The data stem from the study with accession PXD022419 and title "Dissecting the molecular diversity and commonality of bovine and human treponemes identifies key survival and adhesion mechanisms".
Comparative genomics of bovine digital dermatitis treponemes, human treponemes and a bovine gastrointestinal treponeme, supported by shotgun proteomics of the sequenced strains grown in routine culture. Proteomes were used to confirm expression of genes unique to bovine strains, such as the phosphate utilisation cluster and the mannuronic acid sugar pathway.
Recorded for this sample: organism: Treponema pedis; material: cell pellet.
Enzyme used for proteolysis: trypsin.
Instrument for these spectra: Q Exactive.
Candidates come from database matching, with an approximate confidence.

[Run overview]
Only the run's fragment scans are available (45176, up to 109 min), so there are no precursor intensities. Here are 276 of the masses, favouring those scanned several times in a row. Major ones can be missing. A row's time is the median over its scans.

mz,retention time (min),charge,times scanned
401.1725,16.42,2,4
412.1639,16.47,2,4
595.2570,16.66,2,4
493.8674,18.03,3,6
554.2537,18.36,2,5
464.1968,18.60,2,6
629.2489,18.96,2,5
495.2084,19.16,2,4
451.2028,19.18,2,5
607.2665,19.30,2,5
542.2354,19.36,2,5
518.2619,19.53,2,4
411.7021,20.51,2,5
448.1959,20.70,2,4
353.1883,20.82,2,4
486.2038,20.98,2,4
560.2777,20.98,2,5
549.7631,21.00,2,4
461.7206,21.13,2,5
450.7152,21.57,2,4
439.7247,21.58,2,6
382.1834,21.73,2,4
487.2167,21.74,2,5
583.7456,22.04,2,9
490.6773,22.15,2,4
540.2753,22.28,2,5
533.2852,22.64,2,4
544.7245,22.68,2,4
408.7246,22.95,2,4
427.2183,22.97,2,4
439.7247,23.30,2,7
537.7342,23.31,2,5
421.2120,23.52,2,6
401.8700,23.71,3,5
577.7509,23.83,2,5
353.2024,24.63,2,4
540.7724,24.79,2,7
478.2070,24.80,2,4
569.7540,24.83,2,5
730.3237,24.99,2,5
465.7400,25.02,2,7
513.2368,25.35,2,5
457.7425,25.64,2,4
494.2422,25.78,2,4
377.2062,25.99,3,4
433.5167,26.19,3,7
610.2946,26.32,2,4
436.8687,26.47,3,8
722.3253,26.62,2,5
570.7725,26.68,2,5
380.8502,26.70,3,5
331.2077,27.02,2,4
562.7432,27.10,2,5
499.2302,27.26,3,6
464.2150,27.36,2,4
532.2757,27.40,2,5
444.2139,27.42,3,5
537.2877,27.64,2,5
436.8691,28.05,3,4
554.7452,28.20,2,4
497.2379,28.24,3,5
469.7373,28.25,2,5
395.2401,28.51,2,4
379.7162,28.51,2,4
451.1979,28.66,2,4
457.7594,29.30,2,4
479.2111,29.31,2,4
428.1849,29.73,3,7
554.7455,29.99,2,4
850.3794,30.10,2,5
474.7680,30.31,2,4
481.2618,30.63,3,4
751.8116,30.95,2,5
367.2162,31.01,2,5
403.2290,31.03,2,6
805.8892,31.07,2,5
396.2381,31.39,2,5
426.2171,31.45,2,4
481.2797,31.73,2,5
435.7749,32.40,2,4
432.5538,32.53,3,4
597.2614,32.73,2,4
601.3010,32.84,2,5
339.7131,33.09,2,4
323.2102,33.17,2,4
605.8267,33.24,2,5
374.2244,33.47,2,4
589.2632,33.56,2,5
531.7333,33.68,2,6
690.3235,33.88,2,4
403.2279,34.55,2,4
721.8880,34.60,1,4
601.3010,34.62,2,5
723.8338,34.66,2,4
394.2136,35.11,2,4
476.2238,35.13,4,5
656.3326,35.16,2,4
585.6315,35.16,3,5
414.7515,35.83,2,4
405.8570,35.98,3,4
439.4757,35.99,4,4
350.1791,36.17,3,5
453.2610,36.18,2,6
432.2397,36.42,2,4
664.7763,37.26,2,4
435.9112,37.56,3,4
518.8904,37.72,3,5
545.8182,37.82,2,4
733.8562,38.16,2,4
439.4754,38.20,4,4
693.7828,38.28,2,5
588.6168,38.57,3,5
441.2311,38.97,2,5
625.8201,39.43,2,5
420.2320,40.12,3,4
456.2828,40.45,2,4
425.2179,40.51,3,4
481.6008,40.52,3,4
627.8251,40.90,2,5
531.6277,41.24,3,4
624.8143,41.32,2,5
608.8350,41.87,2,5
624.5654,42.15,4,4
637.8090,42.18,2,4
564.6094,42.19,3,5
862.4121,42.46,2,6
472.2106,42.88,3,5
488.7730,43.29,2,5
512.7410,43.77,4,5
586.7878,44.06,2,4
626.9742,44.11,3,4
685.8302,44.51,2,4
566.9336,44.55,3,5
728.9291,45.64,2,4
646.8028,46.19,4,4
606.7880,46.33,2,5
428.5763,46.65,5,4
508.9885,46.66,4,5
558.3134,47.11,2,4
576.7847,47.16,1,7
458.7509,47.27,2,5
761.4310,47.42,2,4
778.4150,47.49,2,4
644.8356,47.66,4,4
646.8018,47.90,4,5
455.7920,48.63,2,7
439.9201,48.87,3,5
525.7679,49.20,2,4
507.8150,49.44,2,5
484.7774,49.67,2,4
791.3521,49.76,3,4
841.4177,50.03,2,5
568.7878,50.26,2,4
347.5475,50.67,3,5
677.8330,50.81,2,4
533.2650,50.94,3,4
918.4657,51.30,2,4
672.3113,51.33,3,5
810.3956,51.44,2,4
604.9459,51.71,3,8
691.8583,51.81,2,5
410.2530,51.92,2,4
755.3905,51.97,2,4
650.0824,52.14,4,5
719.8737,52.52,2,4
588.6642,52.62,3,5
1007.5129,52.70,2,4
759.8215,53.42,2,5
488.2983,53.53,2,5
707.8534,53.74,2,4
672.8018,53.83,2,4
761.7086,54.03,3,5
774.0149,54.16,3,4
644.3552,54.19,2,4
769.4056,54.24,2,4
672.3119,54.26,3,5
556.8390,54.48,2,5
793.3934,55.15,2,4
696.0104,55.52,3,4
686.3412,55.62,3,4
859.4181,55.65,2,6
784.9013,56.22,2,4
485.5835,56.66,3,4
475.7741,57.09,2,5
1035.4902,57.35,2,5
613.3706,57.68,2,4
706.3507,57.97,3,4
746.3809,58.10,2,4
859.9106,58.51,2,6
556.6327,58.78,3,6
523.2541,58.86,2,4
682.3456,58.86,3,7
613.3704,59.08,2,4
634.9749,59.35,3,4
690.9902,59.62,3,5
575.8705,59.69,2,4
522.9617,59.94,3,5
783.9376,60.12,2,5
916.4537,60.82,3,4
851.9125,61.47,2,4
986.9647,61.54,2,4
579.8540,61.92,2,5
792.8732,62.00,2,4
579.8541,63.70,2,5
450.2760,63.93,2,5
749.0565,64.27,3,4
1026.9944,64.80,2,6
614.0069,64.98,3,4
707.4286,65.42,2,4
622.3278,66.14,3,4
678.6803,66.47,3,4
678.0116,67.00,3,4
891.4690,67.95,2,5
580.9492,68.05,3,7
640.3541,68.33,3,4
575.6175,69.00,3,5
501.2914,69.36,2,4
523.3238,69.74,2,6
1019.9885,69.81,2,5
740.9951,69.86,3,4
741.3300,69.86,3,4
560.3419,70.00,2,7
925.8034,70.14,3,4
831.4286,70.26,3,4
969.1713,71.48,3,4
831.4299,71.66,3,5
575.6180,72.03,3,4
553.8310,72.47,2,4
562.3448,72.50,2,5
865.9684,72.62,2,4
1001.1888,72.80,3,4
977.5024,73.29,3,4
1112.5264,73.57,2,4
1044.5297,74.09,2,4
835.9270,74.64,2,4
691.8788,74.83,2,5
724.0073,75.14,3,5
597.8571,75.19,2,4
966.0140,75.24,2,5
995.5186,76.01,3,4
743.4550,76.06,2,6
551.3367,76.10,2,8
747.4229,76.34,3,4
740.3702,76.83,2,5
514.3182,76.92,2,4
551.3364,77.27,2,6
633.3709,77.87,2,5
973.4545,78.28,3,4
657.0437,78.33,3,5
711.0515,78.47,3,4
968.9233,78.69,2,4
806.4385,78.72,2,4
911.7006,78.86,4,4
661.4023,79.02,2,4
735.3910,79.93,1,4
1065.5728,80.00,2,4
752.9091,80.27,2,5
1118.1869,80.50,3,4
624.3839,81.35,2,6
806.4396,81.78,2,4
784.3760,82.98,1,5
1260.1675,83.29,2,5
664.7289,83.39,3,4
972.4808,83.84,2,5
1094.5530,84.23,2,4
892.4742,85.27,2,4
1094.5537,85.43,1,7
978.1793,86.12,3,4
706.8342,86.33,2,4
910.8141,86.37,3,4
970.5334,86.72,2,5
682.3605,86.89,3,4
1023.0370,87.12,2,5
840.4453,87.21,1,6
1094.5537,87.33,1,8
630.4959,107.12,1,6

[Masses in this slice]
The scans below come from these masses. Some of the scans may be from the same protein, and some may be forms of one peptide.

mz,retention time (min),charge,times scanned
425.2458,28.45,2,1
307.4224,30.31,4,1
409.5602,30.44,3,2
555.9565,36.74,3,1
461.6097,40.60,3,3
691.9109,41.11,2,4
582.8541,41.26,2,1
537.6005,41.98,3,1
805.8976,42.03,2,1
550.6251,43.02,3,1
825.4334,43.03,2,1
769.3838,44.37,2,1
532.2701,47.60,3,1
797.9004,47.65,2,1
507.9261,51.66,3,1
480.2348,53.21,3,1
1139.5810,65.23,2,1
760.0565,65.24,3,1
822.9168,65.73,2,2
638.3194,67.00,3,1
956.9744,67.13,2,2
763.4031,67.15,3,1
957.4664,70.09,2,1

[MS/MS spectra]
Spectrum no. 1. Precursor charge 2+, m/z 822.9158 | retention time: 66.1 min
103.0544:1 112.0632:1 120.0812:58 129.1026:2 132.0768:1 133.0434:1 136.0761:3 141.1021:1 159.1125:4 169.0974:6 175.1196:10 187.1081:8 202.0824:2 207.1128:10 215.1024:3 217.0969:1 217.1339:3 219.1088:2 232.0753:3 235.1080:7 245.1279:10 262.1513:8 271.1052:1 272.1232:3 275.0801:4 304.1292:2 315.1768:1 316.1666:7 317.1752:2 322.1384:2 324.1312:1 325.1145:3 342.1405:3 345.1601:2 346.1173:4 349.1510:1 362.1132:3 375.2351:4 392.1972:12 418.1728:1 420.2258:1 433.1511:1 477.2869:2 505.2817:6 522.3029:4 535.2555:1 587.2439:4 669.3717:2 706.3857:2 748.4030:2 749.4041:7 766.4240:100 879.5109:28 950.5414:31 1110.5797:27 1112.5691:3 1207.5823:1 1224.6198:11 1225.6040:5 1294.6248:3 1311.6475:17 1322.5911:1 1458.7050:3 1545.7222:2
Annotation:
* 175.1196 = y1
* 262.1513 = y2
* 375.2351 = y3
* 522.3029 = y4
* 669.3717 = y5
* 766.4240 = y6
* 879.5109 = y7
* 950.5414 = y8
* 1110.5797 = y9
* 1224.6198 = y10
* 1311.6475 = y11
* 1458.7050 = y12
* 187.1081 = b2
* 535.2555 = b5
* 245.1279 = y2-NH3
* 505.2817 = y4-NH3
* 748.4030 = y6-H2O
* 749.4041 = y6-NH3
* 1207.5823 = y10-NH3
* 1294.6248 = y11-NH3
* 169.0974 = b2-H2O
* 316.1666 = b3-H2O
* 159.1125 = a2
* 202.0824 = int(SN)
* 207.1128 = int(SF-CO)
* 217.0969 = int(SF-H2O)
* 232.0753 = int(C(cam)A)
* 235.1080 = int(SF)
* 275.0801 = int(NC(cam))
* 304.1292 = int(SFS-H2O)
* 322.1384 = int(SFS)
* 345.1601 = int(C(cam)AL)
* 346.1173 = int(NC(cam)A)
* 349.1510 = int(FSN)
* 362.1132 = int(SNC(cam))
* 392.1972 = int(PFF)
* 433.1511 = int(SNC(cam)A)
* 120.0812 = imm. F
* 133.0434 = imm. C(cam)
Best hit: VSFSNC(cam)ALPFFLSR, 0.99
Protein: Coenzyme A disulfide reductase (TPE_2679, S6A585, Treponema pedis)

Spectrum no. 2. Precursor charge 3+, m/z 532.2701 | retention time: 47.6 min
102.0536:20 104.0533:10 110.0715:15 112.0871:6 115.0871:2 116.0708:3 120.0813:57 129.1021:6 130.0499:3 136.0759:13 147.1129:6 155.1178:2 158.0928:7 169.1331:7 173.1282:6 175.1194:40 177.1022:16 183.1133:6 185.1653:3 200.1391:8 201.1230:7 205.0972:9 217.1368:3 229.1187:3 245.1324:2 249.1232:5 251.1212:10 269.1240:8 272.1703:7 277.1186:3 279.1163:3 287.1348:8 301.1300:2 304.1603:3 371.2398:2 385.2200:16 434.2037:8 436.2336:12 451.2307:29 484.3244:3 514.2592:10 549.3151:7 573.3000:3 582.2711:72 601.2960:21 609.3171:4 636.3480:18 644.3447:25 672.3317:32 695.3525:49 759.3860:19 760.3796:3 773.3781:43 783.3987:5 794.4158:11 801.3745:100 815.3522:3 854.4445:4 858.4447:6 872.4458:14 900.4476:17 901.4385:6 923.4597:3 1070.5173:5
Annotation:
* 175.1194 = y1
* 304.1603 = y2
* 451.2307 = y3
* 582.2711 = y4
* 695.3525 = y5
* 794.4158 = y6
* 923.4597 = y7
* 385.2200 = b3
* 514.2592 = b4
* 601.2960 = b5
* 672.3317 = b6
* 801.3745 = b7
* 900.4476 = b8
* 158.0928 = y1-NH3
* 287.1348 = y2-NH3
* 434.2037 = y3-NH3
* 249.1232 = b4-NH3++
* 573.3000 = a5
* 773.3781 = a7
* 872.4458 = a8
* 201.1230 = int(LD-CO)
* 217.1368 = int(IM-CO)
* 229.1187 = int(LD)
* 245.1324 = int(IM)
* 251.1212 = int(MF-CO)
* 277.1186 = int(FE)
* 279.1163 = int(MF)
* 102.0536 = imm. E
* 104.0533 = imm. M
* 112.0871 = imm. R-NH3
* 120.0813 = imm. F
Best hit: RLDESAEVIMFER, 0.99
Protein: Coenzyme A disulfide reductase (TPE_2679, S6A585, Treponema pedis)

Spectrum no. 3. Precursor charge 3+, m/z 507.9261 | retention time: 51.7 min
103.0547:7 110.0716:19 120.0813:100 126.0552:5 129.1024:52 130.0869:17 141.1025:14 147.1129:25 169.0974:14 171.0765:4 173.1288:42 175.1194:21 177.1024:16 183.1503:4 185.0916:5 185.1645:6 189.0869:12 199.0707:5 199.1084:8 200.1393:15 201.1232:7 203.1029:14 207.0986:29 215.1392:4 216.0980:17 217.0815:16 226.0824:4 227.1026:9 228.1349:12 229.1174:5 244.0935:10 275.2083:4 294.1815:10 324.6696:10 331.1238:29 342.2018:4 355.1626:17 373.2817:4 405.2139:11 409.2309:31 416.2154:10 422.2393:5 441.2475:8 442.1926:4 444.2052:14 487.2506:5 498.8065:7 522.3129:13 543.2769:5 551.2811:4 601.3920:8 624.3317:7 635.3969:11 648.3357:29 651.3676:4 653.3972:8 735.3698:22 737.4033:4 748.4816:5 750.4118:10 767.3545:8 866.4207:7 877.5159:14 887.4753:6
Annotation:
* 147.1129 = y1
* 294.1815 = y2
* 422.2393 = y3
* 551.2811 = y4
* 648.3357 = y5
* 324.6696 = y5++
* 735.3698 = y6
* 217.0815 = b2
* 331.1238 = b3
* 444.2052 = b4
* 543.2769 = b5
* 129.1024 = y1-H2O
* 130.0869 = y1-NH3
* 405.2139 = y3-NH3
* 199.0707 = b2-H2O
* 189.0869 = a2
* 355.1626 = int(PEQ)
* 442.1926 = int(SPEQ)
* 120.0813 = imm. F
Best hit: SENLVLMSPEQFK, 0.99
Protein: Coenzyme A disulfide reductase (TPE_2679, S6A585, Treponema pedis)
Likely also present: SLTNNIEILLPHR/3 at m/z 507.29, with y1 175.1194, b2 201.1232, y3 409.2309, b4 416.2154, y4 522.3129, y5 635.3969, y6 748.4816

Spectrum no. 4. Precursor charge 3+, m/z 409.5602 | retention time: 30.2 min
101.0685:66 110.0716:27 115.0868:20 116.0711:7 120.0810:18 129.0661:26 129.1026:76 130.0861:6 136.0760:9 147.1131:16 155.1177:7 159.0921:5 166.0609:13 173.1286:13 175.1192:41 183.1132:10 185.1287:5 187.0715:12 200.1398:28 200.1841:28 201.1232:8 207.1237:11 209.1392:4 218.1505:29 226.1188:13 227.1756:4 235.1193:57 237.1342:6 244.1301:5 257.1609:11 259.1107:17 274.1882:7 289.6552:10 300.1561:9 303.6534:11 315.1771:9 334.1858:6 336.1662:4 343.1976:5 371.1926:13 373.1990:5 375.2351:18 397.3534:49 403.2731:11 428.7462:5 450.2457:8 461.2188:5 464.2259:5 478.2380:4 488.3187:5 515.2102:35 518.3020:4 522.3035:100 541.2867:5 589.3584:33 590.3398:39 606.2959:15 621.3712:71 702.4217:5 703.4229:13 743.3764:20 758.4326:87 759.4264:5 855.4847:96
Annotation:
* 175.1192 = y1
* 274.1882 = y2
* 375.2351 = y3
* 522.3035 = y4
* 621.3712 = y5
* 758.4326 = y6
* 855.4847 = y7
* 129.0661 = b2
* 606.2959 = b6
* 303.6534 = b6++
* 257.1609 = y2-NH3
* 226.1188 = b5-H2O++
* 173.1286 = int(TV-CO)
* 183.1132 = int(TV-H2O)
* 187.0715 = int(AD)
* 201.1232 = int(TV)
* 207.1237 = int(PH-CO)
* 209.1392 = int(HV-CO)
* 235.1193 = int(PH)
* 237.1342 = int(HV)
* 244.1301 = int(DK)
* 334.1858 = int(PHV)
* 478.2380 = int(DKPH)
* 110.0716 = imm. H
* 120.0810 = imm. F
Best hit: GADKPHVFTVR, 0.99
Protein: Coenzyme A disulfide reductase (TPE_2679, S6A585, Treponema pedis)

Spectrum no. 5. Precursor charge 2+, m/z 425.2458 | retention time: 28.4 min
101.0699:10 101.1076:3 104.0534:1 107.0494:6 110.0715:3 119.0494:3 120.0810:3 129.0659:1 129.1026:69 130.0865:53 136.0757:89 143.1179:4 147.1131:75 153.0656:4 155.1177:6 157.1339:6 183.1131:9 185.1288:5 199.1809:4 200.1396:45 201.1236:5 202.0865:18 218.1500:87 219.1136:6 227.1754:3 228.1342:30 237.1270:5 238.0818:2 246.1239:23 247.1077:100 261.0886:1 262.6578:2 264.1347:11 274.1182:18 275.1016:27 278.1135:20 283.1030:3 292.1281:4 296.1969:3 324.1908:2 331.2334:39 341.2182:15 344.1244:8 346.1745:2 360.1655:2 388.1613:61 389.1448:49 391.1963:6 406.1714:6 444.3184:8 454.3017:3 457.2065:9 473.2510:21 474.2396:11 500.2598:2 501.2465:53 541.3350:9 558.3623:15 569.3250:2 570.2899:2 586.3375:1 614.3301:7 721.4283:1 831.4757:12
Annotation:
* 147.1131 = y1
* 218.1500 = y2
* 331.2334 = y3
* 444.3184 = y4
* 558.3623 = y5
* 721.4283 = y6
* 292.1281 = b2
* 406.1714 = b3
* 129.1026 = y1-H2O
* 130.0865 = y1-NH3
* 200.1396 = y2-H2O
* 201.1236 = y2-NH3
* 541.3350 = y5-NH3
* 274.1182 = b2-H2O
* 275.1016 = b2-NH3
* 388.1613 = b3-H2O
* 389.1448 = b3-NH3
* 501.2465 = b4-H2O
* 614.3301 = b5-H2O
* 101.0699 = a1
* 264.1347 = a2
* 157.1339 = int(IA-CO)
* 185.1288 = int(IA)
* 199.1809 = int(II-CO)
* 227.1754 = int(II)
* 228.1342 = int(NI)
* 278.1135 = int(YN)
* 341.2182 = int(NII)
* 391.1963 = int(YNI)
* 101.1076 = imm. K
* 136.0757 = imm. Y
Best hit: QYNIIAK, 0.99
Protein: Coenzyme A disulfide reductase (TPE_2679, S6A585, Treponema pedis)

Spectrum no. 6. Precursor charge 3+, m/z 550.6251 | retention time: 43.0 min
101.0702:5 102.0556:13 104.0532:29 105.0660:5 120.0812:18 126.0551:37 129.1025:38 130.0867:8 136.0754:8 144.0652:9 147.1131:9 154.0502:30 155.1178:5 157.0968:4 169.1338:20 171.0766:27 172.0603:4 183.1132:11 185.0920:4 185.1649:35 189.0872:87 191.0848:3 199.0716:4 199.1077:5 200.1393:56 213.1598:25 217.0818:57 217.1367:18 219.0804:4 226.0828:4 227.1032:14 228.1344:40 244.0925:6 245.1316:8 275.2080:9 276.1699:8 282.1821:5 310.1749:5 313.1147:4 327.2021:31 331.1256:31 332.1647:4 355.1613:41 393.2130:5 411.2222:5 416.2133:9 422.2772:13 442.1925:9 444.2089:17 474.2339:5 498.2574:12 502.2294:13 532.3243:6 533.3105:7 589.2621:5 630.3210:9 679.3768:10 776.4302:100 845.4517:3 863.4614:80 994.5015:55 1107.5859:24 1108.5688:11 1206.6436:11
Compared with scan 3, the neutral mass is about 128.10 Da heavier. The peaks in common include that scan's b2, b3, b4 and y1. Moved by the same mass: that scan's y2 to 422.2772 (y3 here), y4 to 679.3768 (y5 here), y5 to 776.4302 (y6 here), y6 to 863.4614 (y7 here).
Annotation:
* 147.1131 = y1
* 275.2080 = y2
* 422.2772 = y3
* 679.3768 = y5
* 776.4302 = y6
* 863.4614 = y7
* 994.5015 = y8
* 1107.5859 = y9
* 217.0818 = b2
* 331.1256 = b3
* 444.2089 = b4
* 129.1025 = y1-H2O
* 130.0867 = y1-NH3
* 532.3243 = y4-H2O
* 533.3105 = y4-NH3
* 845.4517 = y7-H2O
* 199.0716 = b2-H2O
* 313.1147 = b3-H2O
* 189.0872 = a2
* 416.2133 = a4
* 157.0968 = int(SP-CO)
* 185.0920 = int(SP)
* 185.1649 = int(LV-CO)
* 191.0848 = int(MS-CO)
* 199.1077 = int(PE-CO)
* 200.1393 = int(NL-CO)
* 213.1598 = int(LV)
* 217.1367 = int(LM-CO)
* 219.0804 = int(MS)
* 226.0828 = int(EN-H2O)
* 227.1032 = int(PE)
* 228.1344 = int(NL)
* 244.0925 = int(EN)
* 245.1316 = int(LM)
* 276.1699 = int(FK)
* 327.2021 = int(NLV)
* 332.1647 = int(LMS)
* 355.1613 = int(PEQ)
* 442.1925 = int(SPEQ)
* 502.2294 = int(PEQF)
* 630.3210 = int(PEQFK)
* 101.0702 = imm. Q
* 102.0556 = imm. E
* 104.0532 = imm. M
* 120.0812 = imm. F
Best hit: SENLVLMSPEQFKK, 0.99
Protein: Coenzyme A disulfide reductase (TPE_2679, S6A585, Treponema pedis)

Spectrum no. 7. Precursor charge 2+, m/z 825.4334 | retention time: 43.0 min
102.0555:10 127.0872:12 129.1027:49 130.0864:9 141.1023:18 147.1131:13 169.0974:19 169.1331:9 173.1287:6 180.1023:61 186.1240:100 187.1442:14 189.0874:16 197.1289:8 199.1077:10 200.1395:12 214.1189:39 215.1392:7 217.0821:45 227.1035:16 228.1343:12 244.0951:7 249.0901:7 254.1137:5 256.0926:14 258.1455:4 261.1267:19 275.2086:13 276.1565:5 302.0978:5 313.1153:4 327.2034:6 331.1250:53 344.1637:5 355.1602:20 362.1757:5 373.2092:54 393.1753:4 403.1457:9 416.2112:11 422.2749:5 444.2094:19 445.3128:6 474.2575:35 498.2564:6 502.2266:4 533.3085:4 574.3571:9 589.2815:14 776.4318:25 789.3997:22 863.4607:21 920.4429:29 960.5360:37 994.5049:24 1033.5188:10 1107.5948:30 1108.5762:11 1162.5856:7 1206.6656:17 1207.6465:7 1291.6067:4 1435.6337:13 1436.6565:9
The same neutral mass as scan 6, at another charge and at about the same time. The peaks in common include scan 6's b4, y1, y2, y3, y6, y7, y8 and y9.
Annotation:
* 147.1131 = y1
* 275.2086 = y2
* 422.2749 = y3
* 776.4318 = y6
* 863.4607 = y7
* 994.5049 = y8
* 1107.5948 = y9
* 1206.6656 = y10
* 217.0821 = b2
* 331.1250 = b3
* 444.2094 = b4
* 129.1027 = y1-H2O
* 130.0864 = y1-NH3
* 533.3085 = y4-NH3
* 313.1153 = b3-H2O
* 189.0874 = a2
* 416.2112 = a4
* 327.2034 = int(NLV)
* 355.1602 = int(PEQ)
* 502.2266 = int(PEQF)
* 102.0555 = imm. E
Best hit: SENLVLMSPEQFKK, 0.99
Protein: Coenzyme A disulfide reductase (TPE_2679, S6A585, Treponema pedis)
Likely also present: NVGSEEIMSIDTPEK/2 at m/z 824.89, with b2 214.1189, y2 276.1565, y3 373.2092, y4 474.2575, y5 589.2815, y7 789.3997, y8 920.4429, y9 1033.5188, y11 1291.6067

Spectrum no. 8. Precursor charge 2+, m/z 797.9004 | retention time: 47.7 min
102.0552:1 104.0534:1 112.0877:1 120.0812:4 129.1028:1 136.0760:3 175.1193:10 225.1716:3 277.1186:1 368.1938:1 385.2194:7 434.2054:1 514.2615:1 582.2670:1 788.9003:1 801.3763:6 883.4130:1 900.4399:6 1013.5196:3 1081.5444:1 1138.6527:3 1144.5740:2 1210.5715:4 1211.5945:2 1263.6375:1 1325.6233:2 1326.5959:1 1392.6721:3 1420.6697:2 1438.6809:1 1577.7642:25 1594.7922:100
The same neutral mass as scan 2, at another charge and at about the same time. Recurring here: scan 2's b3, b4, b7, b8, y1 and y4.
Annotation:
* 175.1193 = y1
* 582.2670 = y4
* 1081.5444 = y9
* 1210.5715 = y10
* 1325.6233 = y11
* 1438.6809 = y12
* 385.2194 = b3
* 514.2615 = b4
* 801.3763 = b7
* 900.4399 = b8
* 1013.5196 = b9
* 1144.5740 = b10
* 1420.6697 = b12
* 434.2054 = y3-NH3
* 368.1938 = b3-NH3
* 883.4130 = b8-NH3
* 1392.6721 = a12
* 788.9003 = p-H2O++
* 1594.7922 = p
* 102.0552 = imm. E
* 104.0534 = imm. M
* 112.0877 = imm. R-NH3
* 120.0812 = imm. F
Best hit: RLDESAEVIMFER, 0.99
Protein: Coenzyme A disulfide reductase (TPE_2679, S6A585, Treponema pedis)

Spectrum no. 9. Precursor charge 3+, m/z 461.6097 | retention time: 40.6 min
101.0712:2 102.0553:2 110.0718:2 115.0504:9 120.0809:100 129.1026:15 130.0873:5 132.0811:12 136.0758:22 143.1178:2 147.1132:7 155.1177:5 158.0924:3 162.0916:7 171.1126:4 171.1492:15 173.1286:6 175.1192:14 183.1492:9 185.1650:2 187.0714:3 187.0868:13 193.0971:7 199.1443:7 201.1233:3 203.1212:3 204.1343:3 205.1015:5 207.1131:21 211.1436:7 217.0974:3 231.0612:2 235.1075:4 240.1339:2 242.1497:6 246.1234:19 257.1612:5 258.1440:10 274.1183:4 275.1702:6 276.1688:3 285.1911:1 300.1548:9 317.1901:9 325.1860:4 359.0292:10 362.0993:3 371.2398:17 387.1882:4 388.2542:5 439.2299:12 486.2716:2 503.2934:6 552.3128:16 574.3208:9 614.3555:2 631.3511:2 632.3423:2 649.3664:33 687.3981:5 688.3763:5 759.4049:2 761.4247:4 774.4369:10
Annotation:
* 175.1192 = y1
* 317.1901 = y3
* 503.2934 = y5
* 574.3208 = y6
* 631.3511 = y7
* 688.3763 = y8
* 759.4049 = y9
* 199.1443 = b2
* 158.0924 = y1-NH3
* 486.2716 = y5-NH3
* 171.1492 = a2
Best hit: VVIVGGVAGGASVAAR, 0.90
Protein: Coenzyme A disulfide reductase (TPE_2679, S6A585, Treponema pedis)

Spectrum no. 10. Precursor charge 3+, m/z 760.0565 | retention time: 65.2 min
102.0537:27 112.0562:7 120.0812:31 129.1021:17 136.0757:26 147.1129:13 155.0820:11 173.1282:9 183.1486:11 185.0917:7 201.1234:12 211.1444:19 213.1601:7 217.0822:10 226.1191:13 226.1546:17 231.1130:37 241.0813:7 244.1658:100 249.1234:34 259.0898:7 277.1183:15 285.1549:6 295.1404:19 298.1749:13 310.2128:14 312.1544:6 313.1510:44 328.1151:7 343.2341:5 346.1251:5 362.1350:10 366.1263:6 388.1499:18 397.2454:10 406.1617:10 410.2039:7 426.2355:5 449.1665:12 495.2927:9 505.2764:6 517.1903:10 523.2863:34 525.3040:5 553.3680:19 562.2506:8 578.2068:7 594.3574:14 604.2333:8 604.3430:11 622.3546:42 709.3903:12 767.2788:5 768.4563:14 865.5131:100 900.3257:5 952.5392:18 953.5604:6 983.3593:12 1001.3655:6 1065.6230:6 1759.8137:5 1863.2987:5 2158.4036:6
Annotation:
* 147.1129 = y1
* 244.1658 = y2
* 343.2341 = y3
* 553.3680 = y5
* 768.4563 = y8
* 865.5131 = y9
* 952.5392 = y10
* 1065.6230 = y11
* 277.1183 = b2
* 406.1617 = b3
* 900.3257 = b7
* 1001.3655 = b8
* 129.1021 = y1-H2O
* 226.1546 = y2-H2O
* 388.1499 = b3-H2O
* 517.1903 = b4-H2O
* 604.2333 = b5-H2O
* 767.2788 = b6-H2O
* 983.3593 = b8-H2O
* 102.0537 = a1
* 249.1234 = a2
* 155.0820 = int(PG)
* 173.1282 = int(LS-CO)
* 183.1486 = int(PL-CO)
* 185.0917 = int(SP)
* 201.1234 = int(LS)
* 211.1444 = int(PL)
* 213.1601 = int(LV)
* 217.0822 = int(ES)
* 226.1191 = int(PGA)
* 241.0813 = int(EE-H2O)
* 259.0898 = int(EE)
* 298.1749 = int(LSP)
* 310.2128 = int(PLV)
* 313.1510 = int(SPGA)
* 328.1151 = int(EES-H2O)
* 346.1251 = int(EES)
* 366.1263 = int(SYD)
* 397.2454 = int(VLSP)
* 410.2039 = int(PGASP)
* 523.2863 = int(PGASPL)
* 120.0812 = imm. F
* 136.0757 = imm. Y
Best hit: EFEESYDTLVLSPGASPLVPK, 0.99
Protein: Coenzyme A disulfide reductase (TPE_2679, S6A585, Treponema pedis)

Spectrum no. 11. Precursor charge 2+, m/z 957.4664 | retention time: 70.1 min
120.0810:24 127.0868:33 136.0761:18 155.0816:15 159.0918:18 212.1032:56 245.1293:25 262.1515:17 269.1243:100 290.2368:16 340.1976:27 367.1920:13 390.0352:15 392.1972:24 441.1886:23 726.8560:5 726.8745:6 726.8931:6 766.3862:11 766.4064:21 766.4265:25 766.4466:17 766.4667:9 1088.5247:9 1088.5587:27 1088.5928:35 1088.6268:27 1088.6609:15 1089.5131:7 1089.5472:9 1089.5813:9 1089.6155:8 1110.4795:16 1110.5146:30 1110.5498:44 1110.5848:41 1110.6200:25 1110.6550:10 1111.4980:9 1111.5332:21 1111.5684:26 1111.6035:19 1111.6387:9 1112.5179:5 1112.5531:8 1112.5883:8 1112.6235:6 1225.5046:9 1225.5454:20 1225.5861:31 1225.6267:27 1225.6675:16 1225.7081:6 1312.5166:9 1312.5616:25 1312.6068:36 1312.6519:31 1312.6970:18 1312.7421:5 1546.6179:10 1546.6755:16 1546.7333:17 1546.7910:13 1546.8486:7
Against scan 1, the neutral mass is about 269.10 Da heavier. Recurring here: that scan's y2, y6 and y9.
Annotation:
* 262.1515 = y2
* 766.4265 = y6
* 1110.5848 = y9
* 1312.6519 = y11
* 1546.7333 = y13
* 155.0816 = b2
* 269.1243 = b3
* 245.1293 = y2-NH3
* 127.0868 = a2
* 392.1972 = int(PFF)
* 120.0810 = imm. F
Best hit: GPNVSFSN(deam)C(cam)ALPFFLSR, 0.98
Protein: Coenzyme A disulfide reductase (TPE_2679, S6A585, Treponema pedis)

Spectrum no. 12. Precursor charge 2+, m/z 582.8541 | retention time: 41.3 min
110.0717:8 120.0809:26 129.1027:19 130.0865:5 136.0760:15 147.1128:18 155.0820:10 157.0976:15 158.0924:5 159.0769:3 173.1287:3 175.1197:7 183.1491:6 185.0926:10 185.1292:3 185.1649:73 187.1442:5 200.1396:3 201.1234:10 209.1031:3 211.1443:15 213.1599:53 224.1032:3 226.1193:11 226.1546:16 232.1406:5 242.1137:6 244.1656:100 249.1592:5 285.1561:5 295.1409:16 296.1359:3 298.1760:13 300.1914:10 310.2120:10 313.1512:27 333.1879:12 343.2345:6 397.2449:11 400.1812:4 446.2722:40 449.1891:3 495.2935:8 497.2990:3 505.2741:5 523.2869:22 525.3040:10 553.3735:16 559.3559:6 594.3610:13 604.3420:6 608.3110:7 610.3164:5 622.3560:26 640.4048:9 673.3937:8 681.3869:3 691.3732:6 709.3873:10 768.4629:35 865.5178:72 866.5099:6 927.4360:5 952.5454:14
Against scan 10, the neutral mass is about 1113.45 Da lighter. The peaks in common include that scan's y1, y2, y3, y5, y8, y9 and y10.
Annotation:
* 147.1128 = y1
* 244.1656 = y2
* 343.2345 = y3
* 553.3735 = y5
* 640.4048 = y6
* 768.4629 = y8
* 865.5178 = y9
* 952.5454 = y10
* 213.1599 = b2
* 300.1914 = b3
* 397.2449 = b4
* 525.3040 = b6
* 709.3873 = b8
* 129.1027 = y1-H2O
* 130.0865 = y1-NH3
* 226.1546 = y2-H2O
* 691.3732 = b8-H2O
* 185.1649 = a2
* 155.0820 = int(PG)
* 157.0976 = int(SP-CO)
* 159.0769 = int(AS)
* 173.1287 = int(LS-CO)
* 183.1491 = int(PL-CO)
* 185.0926 = int(SP)
* 201.1234 = int(LS)
* 211.1443 = int(PL)
* 224.1032 = int(SPG-H2O)
* 226.1193 = int(PGA)
* 242.1137 = int(SPG)
* 298.1760 = int(LSP)
* 310.2120 = int(PLV)
* 313.1512 = int(SPGA)
* 523.2869 = int(PGASPL)
Best hit: VLSPGASPLVPK, 0.99
Protein: Coenzyme A disulfide reductase (TPE_2679, S6A585, Treponema pedis)

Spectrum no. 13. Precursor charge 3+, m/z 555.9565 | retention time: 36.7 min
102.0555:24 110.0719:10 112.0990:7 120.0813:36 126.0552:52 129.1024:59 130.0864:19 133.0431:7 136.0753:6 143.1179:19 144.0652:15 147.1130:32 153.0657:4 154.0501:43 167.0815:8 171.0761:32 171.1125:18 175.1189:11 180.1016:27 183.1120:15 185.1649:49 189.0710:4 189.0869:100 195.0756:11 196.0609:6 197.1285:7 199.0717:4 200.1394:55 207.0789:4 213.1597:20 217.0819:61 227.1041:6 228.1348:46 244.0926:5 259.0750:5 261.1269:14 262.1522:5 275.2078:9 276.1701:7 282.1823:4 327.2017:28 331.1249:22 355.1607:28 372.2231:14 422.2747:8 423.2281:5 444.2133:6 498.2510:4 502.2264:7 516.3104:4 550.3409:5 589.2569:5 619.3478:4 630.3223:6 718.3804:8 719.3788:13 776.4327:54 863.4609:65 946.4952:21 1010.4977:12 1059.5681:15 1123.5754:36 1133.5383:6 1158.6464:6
Compared with scan 6, the neutral mass is about 15.99 Da heavier. The peaks in common include scan 6's b2, b3, b4, y1, y2, y3, y6 and y7. Shifted by that mass: scan 6's y8 to 1010.4977, y9 to 1123.5754.
Annotation:
* 147.1130 = y1
* 275.2078 = y2
* 422.2747 = y3
* 550.3409 = y4
* 776.4327 = y6
* 863.4609 = y7
* 1010.4977 = y8
* 1123.5754 = y9
* 217.0819 = b2
* 331.1249 = b3
* 444.2133 = b4
* 129.1024 = y1-H2O
* 130.0864 = y1-NH3
* 423.2281 = y7-H2O++
* 946.4952 = y8-CH4SO
* 1158.6464 = y10-CH4SO
* 199.0717 = b2-H2O
* 189.0869 = a2
* 327.2017 = int(NLV)
* 355.1607 = int(PEQ)
* 502.2264 = int(PEQF)
* 630.3223 = int(PEQFK)
* 102.0555 = imm. E
* 120.0813 = imm. F
Best hit: SENLVLM(ox)SPEQFKK, 0.99
Protein: Coenzyme A disulfide reductase (TPE_2679, S6A585, Treponema pedis)

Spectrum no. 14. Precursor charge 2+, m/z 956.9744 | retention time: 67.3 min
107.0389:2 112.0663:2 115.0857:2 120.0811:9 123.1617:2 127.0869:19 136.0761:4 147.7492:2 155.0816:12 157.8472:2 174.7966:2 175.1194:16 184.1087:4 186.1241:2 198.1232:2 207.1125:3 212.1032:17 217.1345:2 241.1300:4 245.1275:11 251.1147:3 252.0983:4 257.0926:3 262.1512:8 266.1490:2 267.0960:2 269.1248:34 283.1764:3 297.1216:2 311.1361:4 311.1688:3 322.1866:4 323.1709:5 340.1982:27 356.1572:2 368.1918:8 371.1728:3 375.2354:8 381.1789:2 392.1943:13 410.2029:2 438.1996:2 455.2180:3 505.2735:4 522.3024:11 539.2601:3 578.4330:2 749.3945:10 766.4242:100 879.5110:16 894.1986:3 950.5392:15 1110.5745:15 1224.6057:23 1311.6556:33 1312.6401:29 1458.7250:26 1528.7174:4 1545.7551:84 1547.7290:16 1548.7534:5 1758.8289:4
Compared with scan 11, this peptide measures about 0.98 Da lighter. The peaks in common include that scan's b2, b3, y2, y6 and y9. Shifted by that mass: scan 11's y11 to 1311.6556, y13 to 1545.7551.
Annotation:
* 175.1194 = y1
* 262.1512 = y2
* 375.2354 = y3
* 522.3024 = y4
* 766.4242 = y6
* 879.5110 = y7
* 950.5392 = y8
* 1110.5745 = y9
* 1224.6057 = y10
* 1311.6556 = y11
* 1458.7250 = y12
* 1545.7551 = y13
* 155.0816 = b2
* 269.1248 = b3
* 368.1918 = b4
* 455.2180 = b5
* 245.1275 = y2-NH3
* 505.2735 = y4-NH3
* 749.3945 = y6-NH3
* 1528.7174 = y13-NH3
* 251.1147 = b3-H2O
* 252.0983 = b3-NH3
* 438.1996 = b5-NH3
* 127.0869 = a2
* 241.1300 = a3
* 340.1982 = a4
* 184.1087 = int(PN-CO)
* 212.1032 = int(PN)
* 311.1688 = int(PNV)
* 392.1943 = int(PFF)
* 120.0811 = imm. F
Best hit: GPNVSFSNC(cam)ALPFFLSR, 0.99
Protein: Coenzyme A disulfide reductase (TPE_2679, S6A585, Treponema pedis)

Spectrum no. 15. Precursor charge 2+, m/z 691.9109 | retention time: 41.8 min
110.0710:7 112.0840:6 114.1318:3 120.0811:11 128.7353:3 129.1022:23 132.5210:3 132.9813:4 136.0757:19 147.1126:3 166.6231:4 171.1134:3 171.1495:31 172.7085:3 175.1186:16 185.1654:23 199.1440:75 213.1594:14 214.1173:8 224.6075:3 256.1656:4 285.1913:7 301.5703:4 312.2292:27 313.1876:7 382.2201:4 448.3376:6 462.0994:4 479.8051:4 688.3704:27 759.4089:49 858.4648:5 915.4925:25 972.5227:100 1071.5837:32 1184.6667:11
The same neutral mass as scan 9, at another charge. Recurring here: that scan's b2, y1, y8 and y9.
Annotation:
* 175.1186 = y1
* 688.3704 = y8
* 759.4089 = y9
* 858.4648 = y10
* 915.4925 = y11
* 972.5227 = y12
* 1071.5837 = y13
* 1184.6667 = y14
* 199.1440 = b2
* 312.2292 = b3
* 171.1495 = a2
* 171.1134 = int(VA)
* 185.1654 = int(VI-CO)
* 213.1594 = int(VI)
* 214.1173 = int(VGG)
* 313.1876 = int(VGGV)
Best hit: VVIVGGVAGGASVAAR, 0.99
Protein: Coenzyme A disulfide reductase (TPE_2679, S6A585, Treponema pedis)

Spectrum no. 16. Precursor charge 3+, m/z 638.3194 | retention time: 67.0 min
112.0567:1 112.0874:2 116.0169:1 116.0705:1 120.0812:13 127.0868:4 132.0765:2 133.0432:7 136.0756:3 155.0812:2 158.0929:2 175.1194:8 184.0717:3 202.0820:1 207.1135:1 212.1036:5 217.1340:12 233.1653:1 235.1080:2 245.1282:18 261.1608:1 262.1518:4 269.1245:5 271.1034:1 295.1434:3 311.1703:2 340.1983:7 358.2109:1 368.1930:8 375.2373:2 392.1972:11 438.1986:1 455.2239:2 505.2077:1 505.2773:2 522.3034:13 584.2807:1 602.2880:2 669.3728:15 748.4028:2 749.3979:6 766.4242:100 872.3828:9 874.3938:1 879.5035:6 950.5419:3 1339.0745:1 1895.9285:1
Same neutral mass as scan 14, in a different charge state and at about the same time. The peaks in common include scan 14's b5, y1, y2, y3, y4, y6, y7 and y8.
Annotation:
* 175.1194 = y1
* 262.1518 = y2
* 375.2373 = y3
* 522.3034 = y4
* 669.3728 = y5
* 766.4242 = y6
* 879.5035 = y7
* 950.5419 = y8
* 155.0812 = b2
* 269.1245 = b3
* 368.1930 = b4
* 455.2239 = b5
* 602.2880 = b6
* 158.0929 = y1-NH3
* 245.1282 = y2-NH3
* 358.2109 = y3-NH3
* 505.2773 = y4-NH3
* 749.3979 = y6-NH3
* 438.1986 = b5-NH3
* 584.2807 = b6-H2O
* 127.0868 = a2
* 340.1983 = a4
* 184.0717 = int(SN-H2O)
* 202.0820 = int(SN)
* 207.1135 = int(SF-CO)
* 212.1036 = int(PN)
* 233.1653 = int(FL-CO)
* 235.1080 = int(SF)
* 261.1608 = int(FL)
* 295.1434 = int(FF)
* 311.1703 = int(PNV)
* 392.1972 = int(PFF)
* 112.0874 = imm. R-NH3
* 120.0812 = imm. F
* 133.0432 = imm. C(cam)
Best hit: GPNVSFSNC(cam)ALPFFLSR, 0.99
Protein: Coenzyme A disulfide reductase (TPE_2679, S6A585, Treponema pedis)

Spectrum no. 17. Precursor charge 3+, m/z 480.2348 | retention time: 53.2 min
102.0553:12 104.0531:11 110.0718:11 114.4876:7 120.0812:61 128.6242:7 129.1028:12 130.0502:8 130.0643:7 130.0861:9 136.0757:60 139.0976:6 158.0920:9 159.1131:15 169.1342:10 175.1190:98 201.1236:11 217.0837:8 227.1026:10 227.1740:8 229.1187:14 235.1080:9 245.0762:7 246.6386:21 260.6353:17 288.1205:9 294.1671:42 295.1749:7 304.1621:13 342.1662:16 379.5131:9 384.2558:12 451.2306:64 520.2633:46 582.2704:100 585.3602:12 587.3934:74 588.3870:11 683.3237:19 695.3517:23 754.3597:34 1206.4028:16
Against scan 8, the neutral mass is about 156.10 Da lighter. Shared peaks include that scan's y1 and y4. Moved by the same mass: that scan's b3 to 229.1187 (b2 here).
Annotation:
* 175.1190 = y1
* 304.1621 = y2
* 451.2306 = y3
* 582.2704 = y4
* 695.3517 = y5
* 229.1187 = b2
* 158.0920 = y1-NH3
* 201.1236 = a2
* 217.0837 = int(ES)
* 245.0762 = int(DE)
* 288.1205 = int(ESA)
* 102.0553 = imm. E
* 104.0531 = imm. M
* 120.0812 = imm. F
Best hit: LDESAEVIMFER, 0.99
Protein: Coenzyme A disulfide reductase (TPE_2679, S6A585, Treponema pedis)

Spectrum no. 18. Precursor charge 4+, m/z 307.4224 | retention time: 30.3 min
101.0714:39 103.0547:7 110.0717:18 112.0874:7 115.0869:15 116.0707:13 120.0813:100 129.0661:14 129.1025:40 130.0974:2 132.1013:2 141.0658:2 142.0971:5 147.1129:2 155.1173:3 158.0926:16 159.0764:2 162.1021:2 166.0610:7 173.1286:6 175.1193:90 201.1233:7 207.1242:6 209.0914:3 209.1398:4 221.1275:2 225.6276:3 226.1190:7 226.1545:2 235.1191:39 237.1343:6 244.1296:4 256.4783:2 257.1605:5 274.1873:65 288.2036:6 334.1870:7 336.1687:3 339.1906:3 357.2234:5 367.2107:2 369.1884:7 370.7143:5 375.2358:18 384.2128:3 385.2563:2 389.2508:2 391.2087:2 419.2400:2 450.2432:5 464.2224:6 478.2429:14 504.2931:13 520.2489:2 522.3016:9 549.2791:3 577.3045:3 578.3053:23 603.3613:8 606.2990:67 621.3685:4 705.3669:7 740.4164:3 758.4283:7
Same neutral mass as scan 4, at another charge and at about the same time. Recurring here: scan 4's b2, b6, y1, y2, y3, y4, y5 and y6.
Annotation:
* 175.1193 = y1
* 274.1873 = y2
* 375.2358 = y3
* 522.3016 = y4
* 621.3685 = y5
* 758.4283 = y6
* 129.0661 = b2
* 606.2990 = b6
* 705.3669 = b7
* 158.0926 = y1-NH3
* 257.1605 = y2-NH3
* 357.2234 = y3-H2O
* 504.2931 = y4-H2O
* 603.3613 = y5-H2O
* 740.4164 = y6-H2O
* 370.7143 = y6-H2O++
* 419.2400 = y7-H2O++
* 226.1190 = b5-H2O++
* 101.0714 = a2
* 578.3053 = a6
* 173.1286 = int(TV-CO)
* 201.1233 = int(TV)
* 207.1242 = int(PH-CO)
* 209.1398 = int(HV-CO)
* 226.1545 = int(KP)
* 235.1191 = int(PH)
* 237.1343 = int(HV)
* 244.1296 = int(DK)
* 334.1870 = int(PHV)
* 478.2429 = int(DKPH)
* 110.0717 = imm. H
* 112.0874 = imm. R-NH3
* 120.0813 = imm. F
Best hit: GADKPHVFTVR, 0.99
Protein: Coenzyme A disulfide reductase (TPE_2679, S6A585, Treponema pedis)

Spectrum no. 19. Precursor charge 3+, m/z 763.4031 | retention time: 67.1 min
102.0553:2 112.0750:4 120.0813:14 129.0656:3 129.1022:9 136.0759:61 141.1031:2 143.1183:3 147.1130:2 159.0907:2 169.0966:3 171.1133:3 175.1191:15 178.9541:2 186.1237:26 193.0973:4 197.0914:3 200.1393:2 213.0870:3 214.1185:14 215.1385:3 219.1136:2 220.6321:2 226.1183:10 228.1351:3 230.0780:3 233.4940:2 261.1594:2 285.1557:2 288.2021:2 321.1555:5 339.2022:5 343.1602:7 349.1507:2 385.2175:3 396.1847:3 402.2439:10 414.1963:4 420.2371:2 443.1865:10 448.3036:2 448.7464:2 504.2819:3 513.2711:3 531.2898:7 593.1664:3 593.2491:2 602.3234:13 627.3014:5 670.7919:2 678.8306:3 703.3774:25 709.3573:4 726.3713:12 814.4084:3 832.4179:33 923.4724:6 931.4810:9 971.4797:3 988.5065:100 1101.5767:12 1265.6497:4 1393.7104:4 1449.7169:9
Annotation:
* 175.1191 = y1
* 288.2021 = y2
* 402.2439 = y3
* 531.2898 = y4
* 602.3234 = y5
* 703.3774 = y6
* 832.4179 = y7
* 931.4810 = y8
* 988.5065 = y9
* 1101.5767 = y10
* 1449.7169 = y14
* 214.1185 = b2
* 443.1865 = b4
* 627.3014 = b6
* 726.3713 = b7
* 385.2175 = y3-NH3
* 513.2711 = y4-H2O
* 814.4084 = y7-H2O
* 971.4797 = y9-NH3
* 197.0914 = b2-NH3
* 709.3573 = b7-NH3
* 186.1237 = a2
* 129.0656 = int(GA)
* 143.1183 = int(AV-CO)
* 171.1133 = int(AV)
* 200.1393 = int(NL-CO)
* 228.1351 = int(NL)
* 230.0780 = int(ND)
* 343.1602 = int(NDI)
* 349.1507 = int(GAGY)
* 414.1963 = int(NDIA)
* 102.0553 = imm. E
* 136.0759 = imm. Y
Best hit: NVNDIAVIGAGYIGVETAENLR, 0.99
Protein: Coenzyme A disulfide reductase (TPE_2679, S6A585, Treponema pedis)

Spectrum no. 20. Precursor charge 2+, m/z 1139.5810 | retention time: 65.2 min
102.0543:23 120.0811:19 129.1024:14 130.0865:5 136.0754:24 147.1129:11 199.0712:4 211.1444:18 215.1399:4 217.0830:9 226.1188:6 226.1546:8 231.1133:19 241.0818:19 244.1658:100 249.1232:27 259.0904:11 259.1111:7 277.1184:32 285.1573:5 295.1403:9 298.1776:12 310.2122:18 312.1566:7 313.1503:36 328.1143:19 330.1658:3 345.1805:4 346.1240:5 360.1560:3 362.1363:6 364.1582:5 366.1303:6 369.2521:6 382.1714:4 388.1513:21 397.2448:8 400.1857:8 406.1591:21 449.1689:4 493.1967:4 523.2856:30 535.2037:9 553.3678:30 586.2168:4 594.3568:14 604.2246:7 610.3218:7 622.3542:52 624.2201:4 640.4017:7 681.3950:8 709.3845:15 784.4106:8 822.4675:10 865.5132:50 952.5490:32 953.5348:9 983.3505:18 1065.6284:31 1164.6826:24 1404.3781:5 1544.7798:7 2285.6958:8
The same neutral mass as scan 10, in a different charge state and at about the same time. Shared peaks include scan 10's b2, b3, y1, y2, y5, y9, y10 and y11.
Annotation:
* 147.1129 = y1
* 244.1658 = y2
* 553.3678 = y5
* 640.4017 = y6
* 865.5132 = y9
* 952.5490 = y10
* 1065.6284 = y11
* 277.1184 = b2
* 406.1591 = b3
* 535.2037 = b4
* 129.1024 = y1-H2O
* 130.0865 = y1-NH3
* 226.1546 = y2-H2O
* 259.1111 = b2-H2O
* 388.1513 = b3-H2O
* 604.2246 = b5-H2O
* 102.0543 = a1
* 249.1232 = a2
* 199.0712 = int(ES-H2O)
* 211.1444 = int(PL)
* 215.1399 = int(TL)
* 217.0830 = int(ES)
* 226.1188 = int(PGA)
* 241.0818 = int(EE-H2O)
* 259.0904 = int(EE)
* 298.1776 = int(LSP)
* 310.2122 = int(PLV)
* 312.1566 = int(DTL-H2O)
* 313.1503 = int(SPGA)
* 328.1143 = int(EES-H2O)
* 330.1658 = int(DTL)
* 346.1240 = int(EES)
* 366.1303 = int(SYD)
* 397.2448 = int(VLSP)
* 523.2856 = int(PGASPL)
* 120.0811 = imm. F
* 136.0754 = imm. Y
Best hit: EFEESYDTLVLSPGASPLVPK, 0.99
Protein: Coenzyme A disulfide reductase (TPE_2679, S6A585, Treponema pedis)

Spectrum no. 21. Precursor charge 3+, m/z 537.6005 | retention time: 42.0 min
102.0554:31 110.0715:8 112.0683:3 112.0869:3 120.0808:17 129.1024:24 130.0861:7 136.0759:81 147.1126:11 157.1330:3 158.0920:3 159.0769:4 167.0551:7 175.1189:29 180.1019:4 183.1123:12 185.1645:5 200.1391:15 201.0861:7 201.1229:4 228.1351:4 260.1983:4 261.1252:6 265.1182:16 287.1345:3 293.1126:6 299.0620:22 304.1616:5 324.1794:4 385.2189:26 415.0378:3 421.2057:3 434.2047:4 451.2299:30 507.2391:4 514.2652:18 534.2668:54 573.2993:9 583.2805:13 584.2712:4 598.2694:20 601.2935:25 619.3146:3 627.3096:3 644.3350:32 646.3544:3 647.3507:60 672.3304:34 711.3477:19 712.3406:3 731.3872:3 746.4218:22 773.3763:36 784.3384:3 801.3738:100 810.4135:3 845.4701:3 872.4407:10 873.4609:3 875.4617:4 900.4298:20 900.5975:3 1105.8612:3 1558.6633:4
Compared with scan 2, this peptide measures about 15.99 Da heavier. Recurring here: that scan's b3, b4, b5, b6, b7, y1, y2 and y3. Moved by the same mass: scan 2's y4 to 598.2694, y5 to 711.3477, y6 to 810.4135.
Annotation:
* 175.1189 = y1
* 304.1616 = y2
* 451.2299 = y3
* 598.2694 = y4
* 711.3477 = y5
* 810.4135 = y6
* 385.2189 = b3
* 514.2652 = b4
* 601.2935 = b5
* 672.3304 = b6
* 801.3738 = b7
* 158.0920 = y1-NH3
* 287.1345 = y2-NH3
* 434.2047 = y3-NH3
* 534.2668 = y4-CH4SO
* 647.3507 = y5-CH4SO
* 746.4218 = y6-CH4SO
* 875.4617 = y7-CH4SO
* 583.2805 = b5-H2O
* 584.2712 = b5-NH3
* 573.2993 = a5
* 644.3350 = a6
* 773.3763 = a7
* 159.0769 = int(SA)
* 201.0861 = int(AE)
* 261.1252 = int(IM(ox))
* 102.0554 = imm. E
* 112.0869 = imm. R-NH3
* 120.0808 = imm. F
Best hit: RLDESAEVIM(ox)FER, 0.99
Protein: Coenzyme A disulfide reductase (TPE_2679, S6A585, Treponema pedis)

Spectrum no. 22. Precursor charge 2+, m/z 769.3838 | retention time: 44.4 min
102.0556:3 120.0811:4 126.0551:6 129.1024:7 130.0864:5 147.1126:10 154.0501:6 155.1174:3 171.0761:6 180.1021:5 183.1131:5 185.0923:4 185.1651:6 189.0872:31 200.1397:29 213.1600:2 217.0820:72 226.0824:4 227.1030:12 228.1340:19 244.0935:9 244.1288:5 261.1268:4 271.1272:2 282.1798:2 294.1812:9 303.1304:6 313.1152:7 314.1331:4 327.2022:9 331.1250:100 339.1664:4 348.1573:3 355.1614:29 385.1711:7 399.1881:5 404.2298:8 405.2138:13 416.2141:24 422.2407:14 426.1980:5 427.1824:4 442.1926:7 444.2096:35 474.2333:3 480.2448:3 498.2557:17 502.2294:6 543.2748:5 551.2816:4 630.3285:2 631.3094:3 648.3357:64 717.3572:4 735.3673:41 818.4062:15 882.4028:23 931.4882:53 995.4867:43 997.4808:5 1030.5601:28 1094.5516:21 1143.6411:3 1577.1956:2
Relative to scan 3, this peptide measures about 16.00 Da heavier. The peaks in common include scan 3's b4, b5, y1, y2, y3, y4, y5 and y6.
Annotation:
* 147.1126 = y1
* 294.1812 = y2
* 422.2407 = y3
* 551.2816 = y4
* 648.3357 = y5
* 735.3673 = y6
* 882.4028 = y7
* 995.4867 = y8
* 1094.5516 = y9
* 217.0820 = b2
* 331.1250 = b3
* 444.2096 = b4
* 543.2748 = b5
* 129.1024 = y1-H2O
* 130.0864 = y1-NH3
* 404.2298 = y3-H2O
* 405.2138 = y3-NH3
* 630.3285 = y5-H2O
* 631.3094 = y5-NH3
* 717.3572 = y6-H2O
* 818.4062 = y7-CH4SO
* 931.4882 = y8-CH4SO
* 1030.5601 = y9-CH4SO
* 1143.6411 = y10-CH4SO
* 313.1152 = b3-H2O
* 426.1980 = b4-H2O
* 427.1824 = b4-NH3
* 189.0872 = a2
* 303.1304 = a3
* 416.2141 = a4
* 185.0923 = int(SP)
* 185.1651 = int(LV-CO)
* 200.1397 = int(NL-CO)
* 213.1600 = int(LV)
* 226.0824 = int(EN-H2O)
* 227.1030 = int(PE)
* 228.1340 = int(NL)
* 244.0935 = int(EN)
* 261.1268 = int(LM(ox))
* 314.1331 = int(SPE)
* 327.2022 = int(NLV)
* 348.1573 = int(LM(ox)S)
* 355.1614 = int(PEQ)
* 442.1926 = int(SPEQ)
* 502.2294 = int(PEQF)
* 102.0556 = imm. E
* 120.0811 = imm. F
Best hit: SENLVLM(ox)SPEQFK, 0.99
Protein: Coenzyme A disulfide reductase (TPE_2679, S6A585, Treponema pedis)

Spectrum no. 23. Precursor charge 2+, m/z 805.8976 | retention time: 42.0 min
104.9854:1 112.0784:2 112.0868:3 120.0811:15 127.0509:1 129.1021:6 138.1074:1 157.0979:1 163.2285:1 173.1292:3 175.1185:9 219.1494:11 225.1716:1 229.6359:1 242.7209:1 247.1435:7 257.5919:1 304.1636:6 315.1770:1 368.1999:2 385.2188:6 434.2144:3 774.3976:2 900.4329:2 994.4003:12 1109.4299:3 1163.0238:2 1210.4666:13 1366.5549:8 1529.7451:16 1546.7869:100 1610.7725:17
The same neutral mass as scan 21, at another charge and at about the same time. Recurring here: scan 21's b3, y1 and y2.
Annotation:
* 175.1185 = y1
* 304.1636 = y2
* 385.2188 = b3
* 900.4329 = b8
* 368.1999 = b3-NH3
* 112.0868 = imm. R-NH3
* 120.0811 = imm. F
Best hit: RLDESAEVIM(ox)FER, 0.90
Protein: Coenzyme A disulfide reductase (TPE_2679, S6A585, Treponema pedis)

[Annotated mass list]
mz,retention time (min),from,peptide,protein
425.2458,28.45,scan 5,QYNIIAK,Coenzyme A disulfide reductase (S6A585)
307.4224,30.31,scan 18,GADKPHVFTVR,Coenzyme A disulfide reductase (S6A585)
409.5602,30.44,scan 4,GADKPHVFTVR,Coenzyme A disulfide reductase (S6A585)
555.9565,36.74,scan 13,SENLVLM(ox)SPEQFKK,Coenzyme A disulfide reductase (S6A585)
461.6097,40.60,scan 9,VVIVGGVAGGASVAAR,Coenzyme A disulfide reductase (S6A585)
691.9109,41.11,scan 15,VVIVGGVAGGASVAAR,Coenzyme A disulfide reductase (S6A585)
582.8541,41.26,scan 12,VLSPGASPLVPK,Coenzyme A disulfide reductase (S6A585)
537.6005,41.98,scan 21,RLDESAEVIM(ox)FER,Coenzyme A disulfide reductase (S6A585)
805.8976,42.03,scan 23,RLDESAEVIM(ox)FER,Coenzyme A disulfide reductase (S6A585)
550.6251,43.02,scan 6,SENLVLMSPEQFKK,Coenzyme A disulfide reductase (S6A585)
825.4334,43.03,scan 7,SENLVLMSPEQFKK,Coenzyme A disulfide reductase (S6A585)
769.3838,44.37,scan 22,SENLVLM(ox)SPEQFK,Coenzyme A disulfide reductase (S6A585)
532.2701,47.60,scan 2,RLDESAEVIMFER,Coenzyme A disulfide reductase (S6A585)
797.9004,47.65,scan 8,RLDESAEVIMFER,Coenzyme A disulfide reductase (S6A585)
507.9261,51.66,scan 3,SENLVLMSPEQFK,Coenzyme A disulfide reductase (S6A585)
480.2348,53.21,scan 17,LDESAEVIMFER,Coenzyme A disulfide reductase (S6A585)
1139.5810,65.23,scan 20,EFEESYDTLVLSPGASPLVPK,Coenzyme A disulfide reductase (S6A585)
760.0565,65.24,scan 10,EFEESYDTLVLSPGASPLVPK,Coenzyme A disulfide reductase (S6A585)
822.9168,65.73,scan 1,VSFSNC(cam)ALPFFLSR,Coenzyme A disulfide reductase (S6A585)
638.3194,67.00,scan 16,GPNVSFSNC(cam)ALPFFLSR,Coenzyme A disulfide reductase (S6A585)
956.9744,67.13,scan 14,GPNVSFSNC(cam)ALPFFLSR,Coenzyme A disulfide reductase (S6A585)
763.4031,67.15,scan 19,NVNDIAVIGAGYIGVETAENLR,Coenzyme A disulfide reductase (S6A585)
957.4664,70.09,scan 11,GPNVSFSN(deam)C(cam)ALPFFLSR,Coenzyme A disulfide reductase (S6A585)

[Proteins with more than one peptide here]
- Scans 1, 2, 3, 4, 5, 6, 7, 8, 9, 10, 11, 12, 13, 14, 15, 16, 17, 18, 19, 20, 21, 22 and 23: 12 peptides of Coenzyme A disulfide reductase (TPE_2679, S6A585, Treponema pedis). These scans cover residues 5-20, 23-52, 57-77, 102-122, 126-136 and 152-173 of its 565 residues.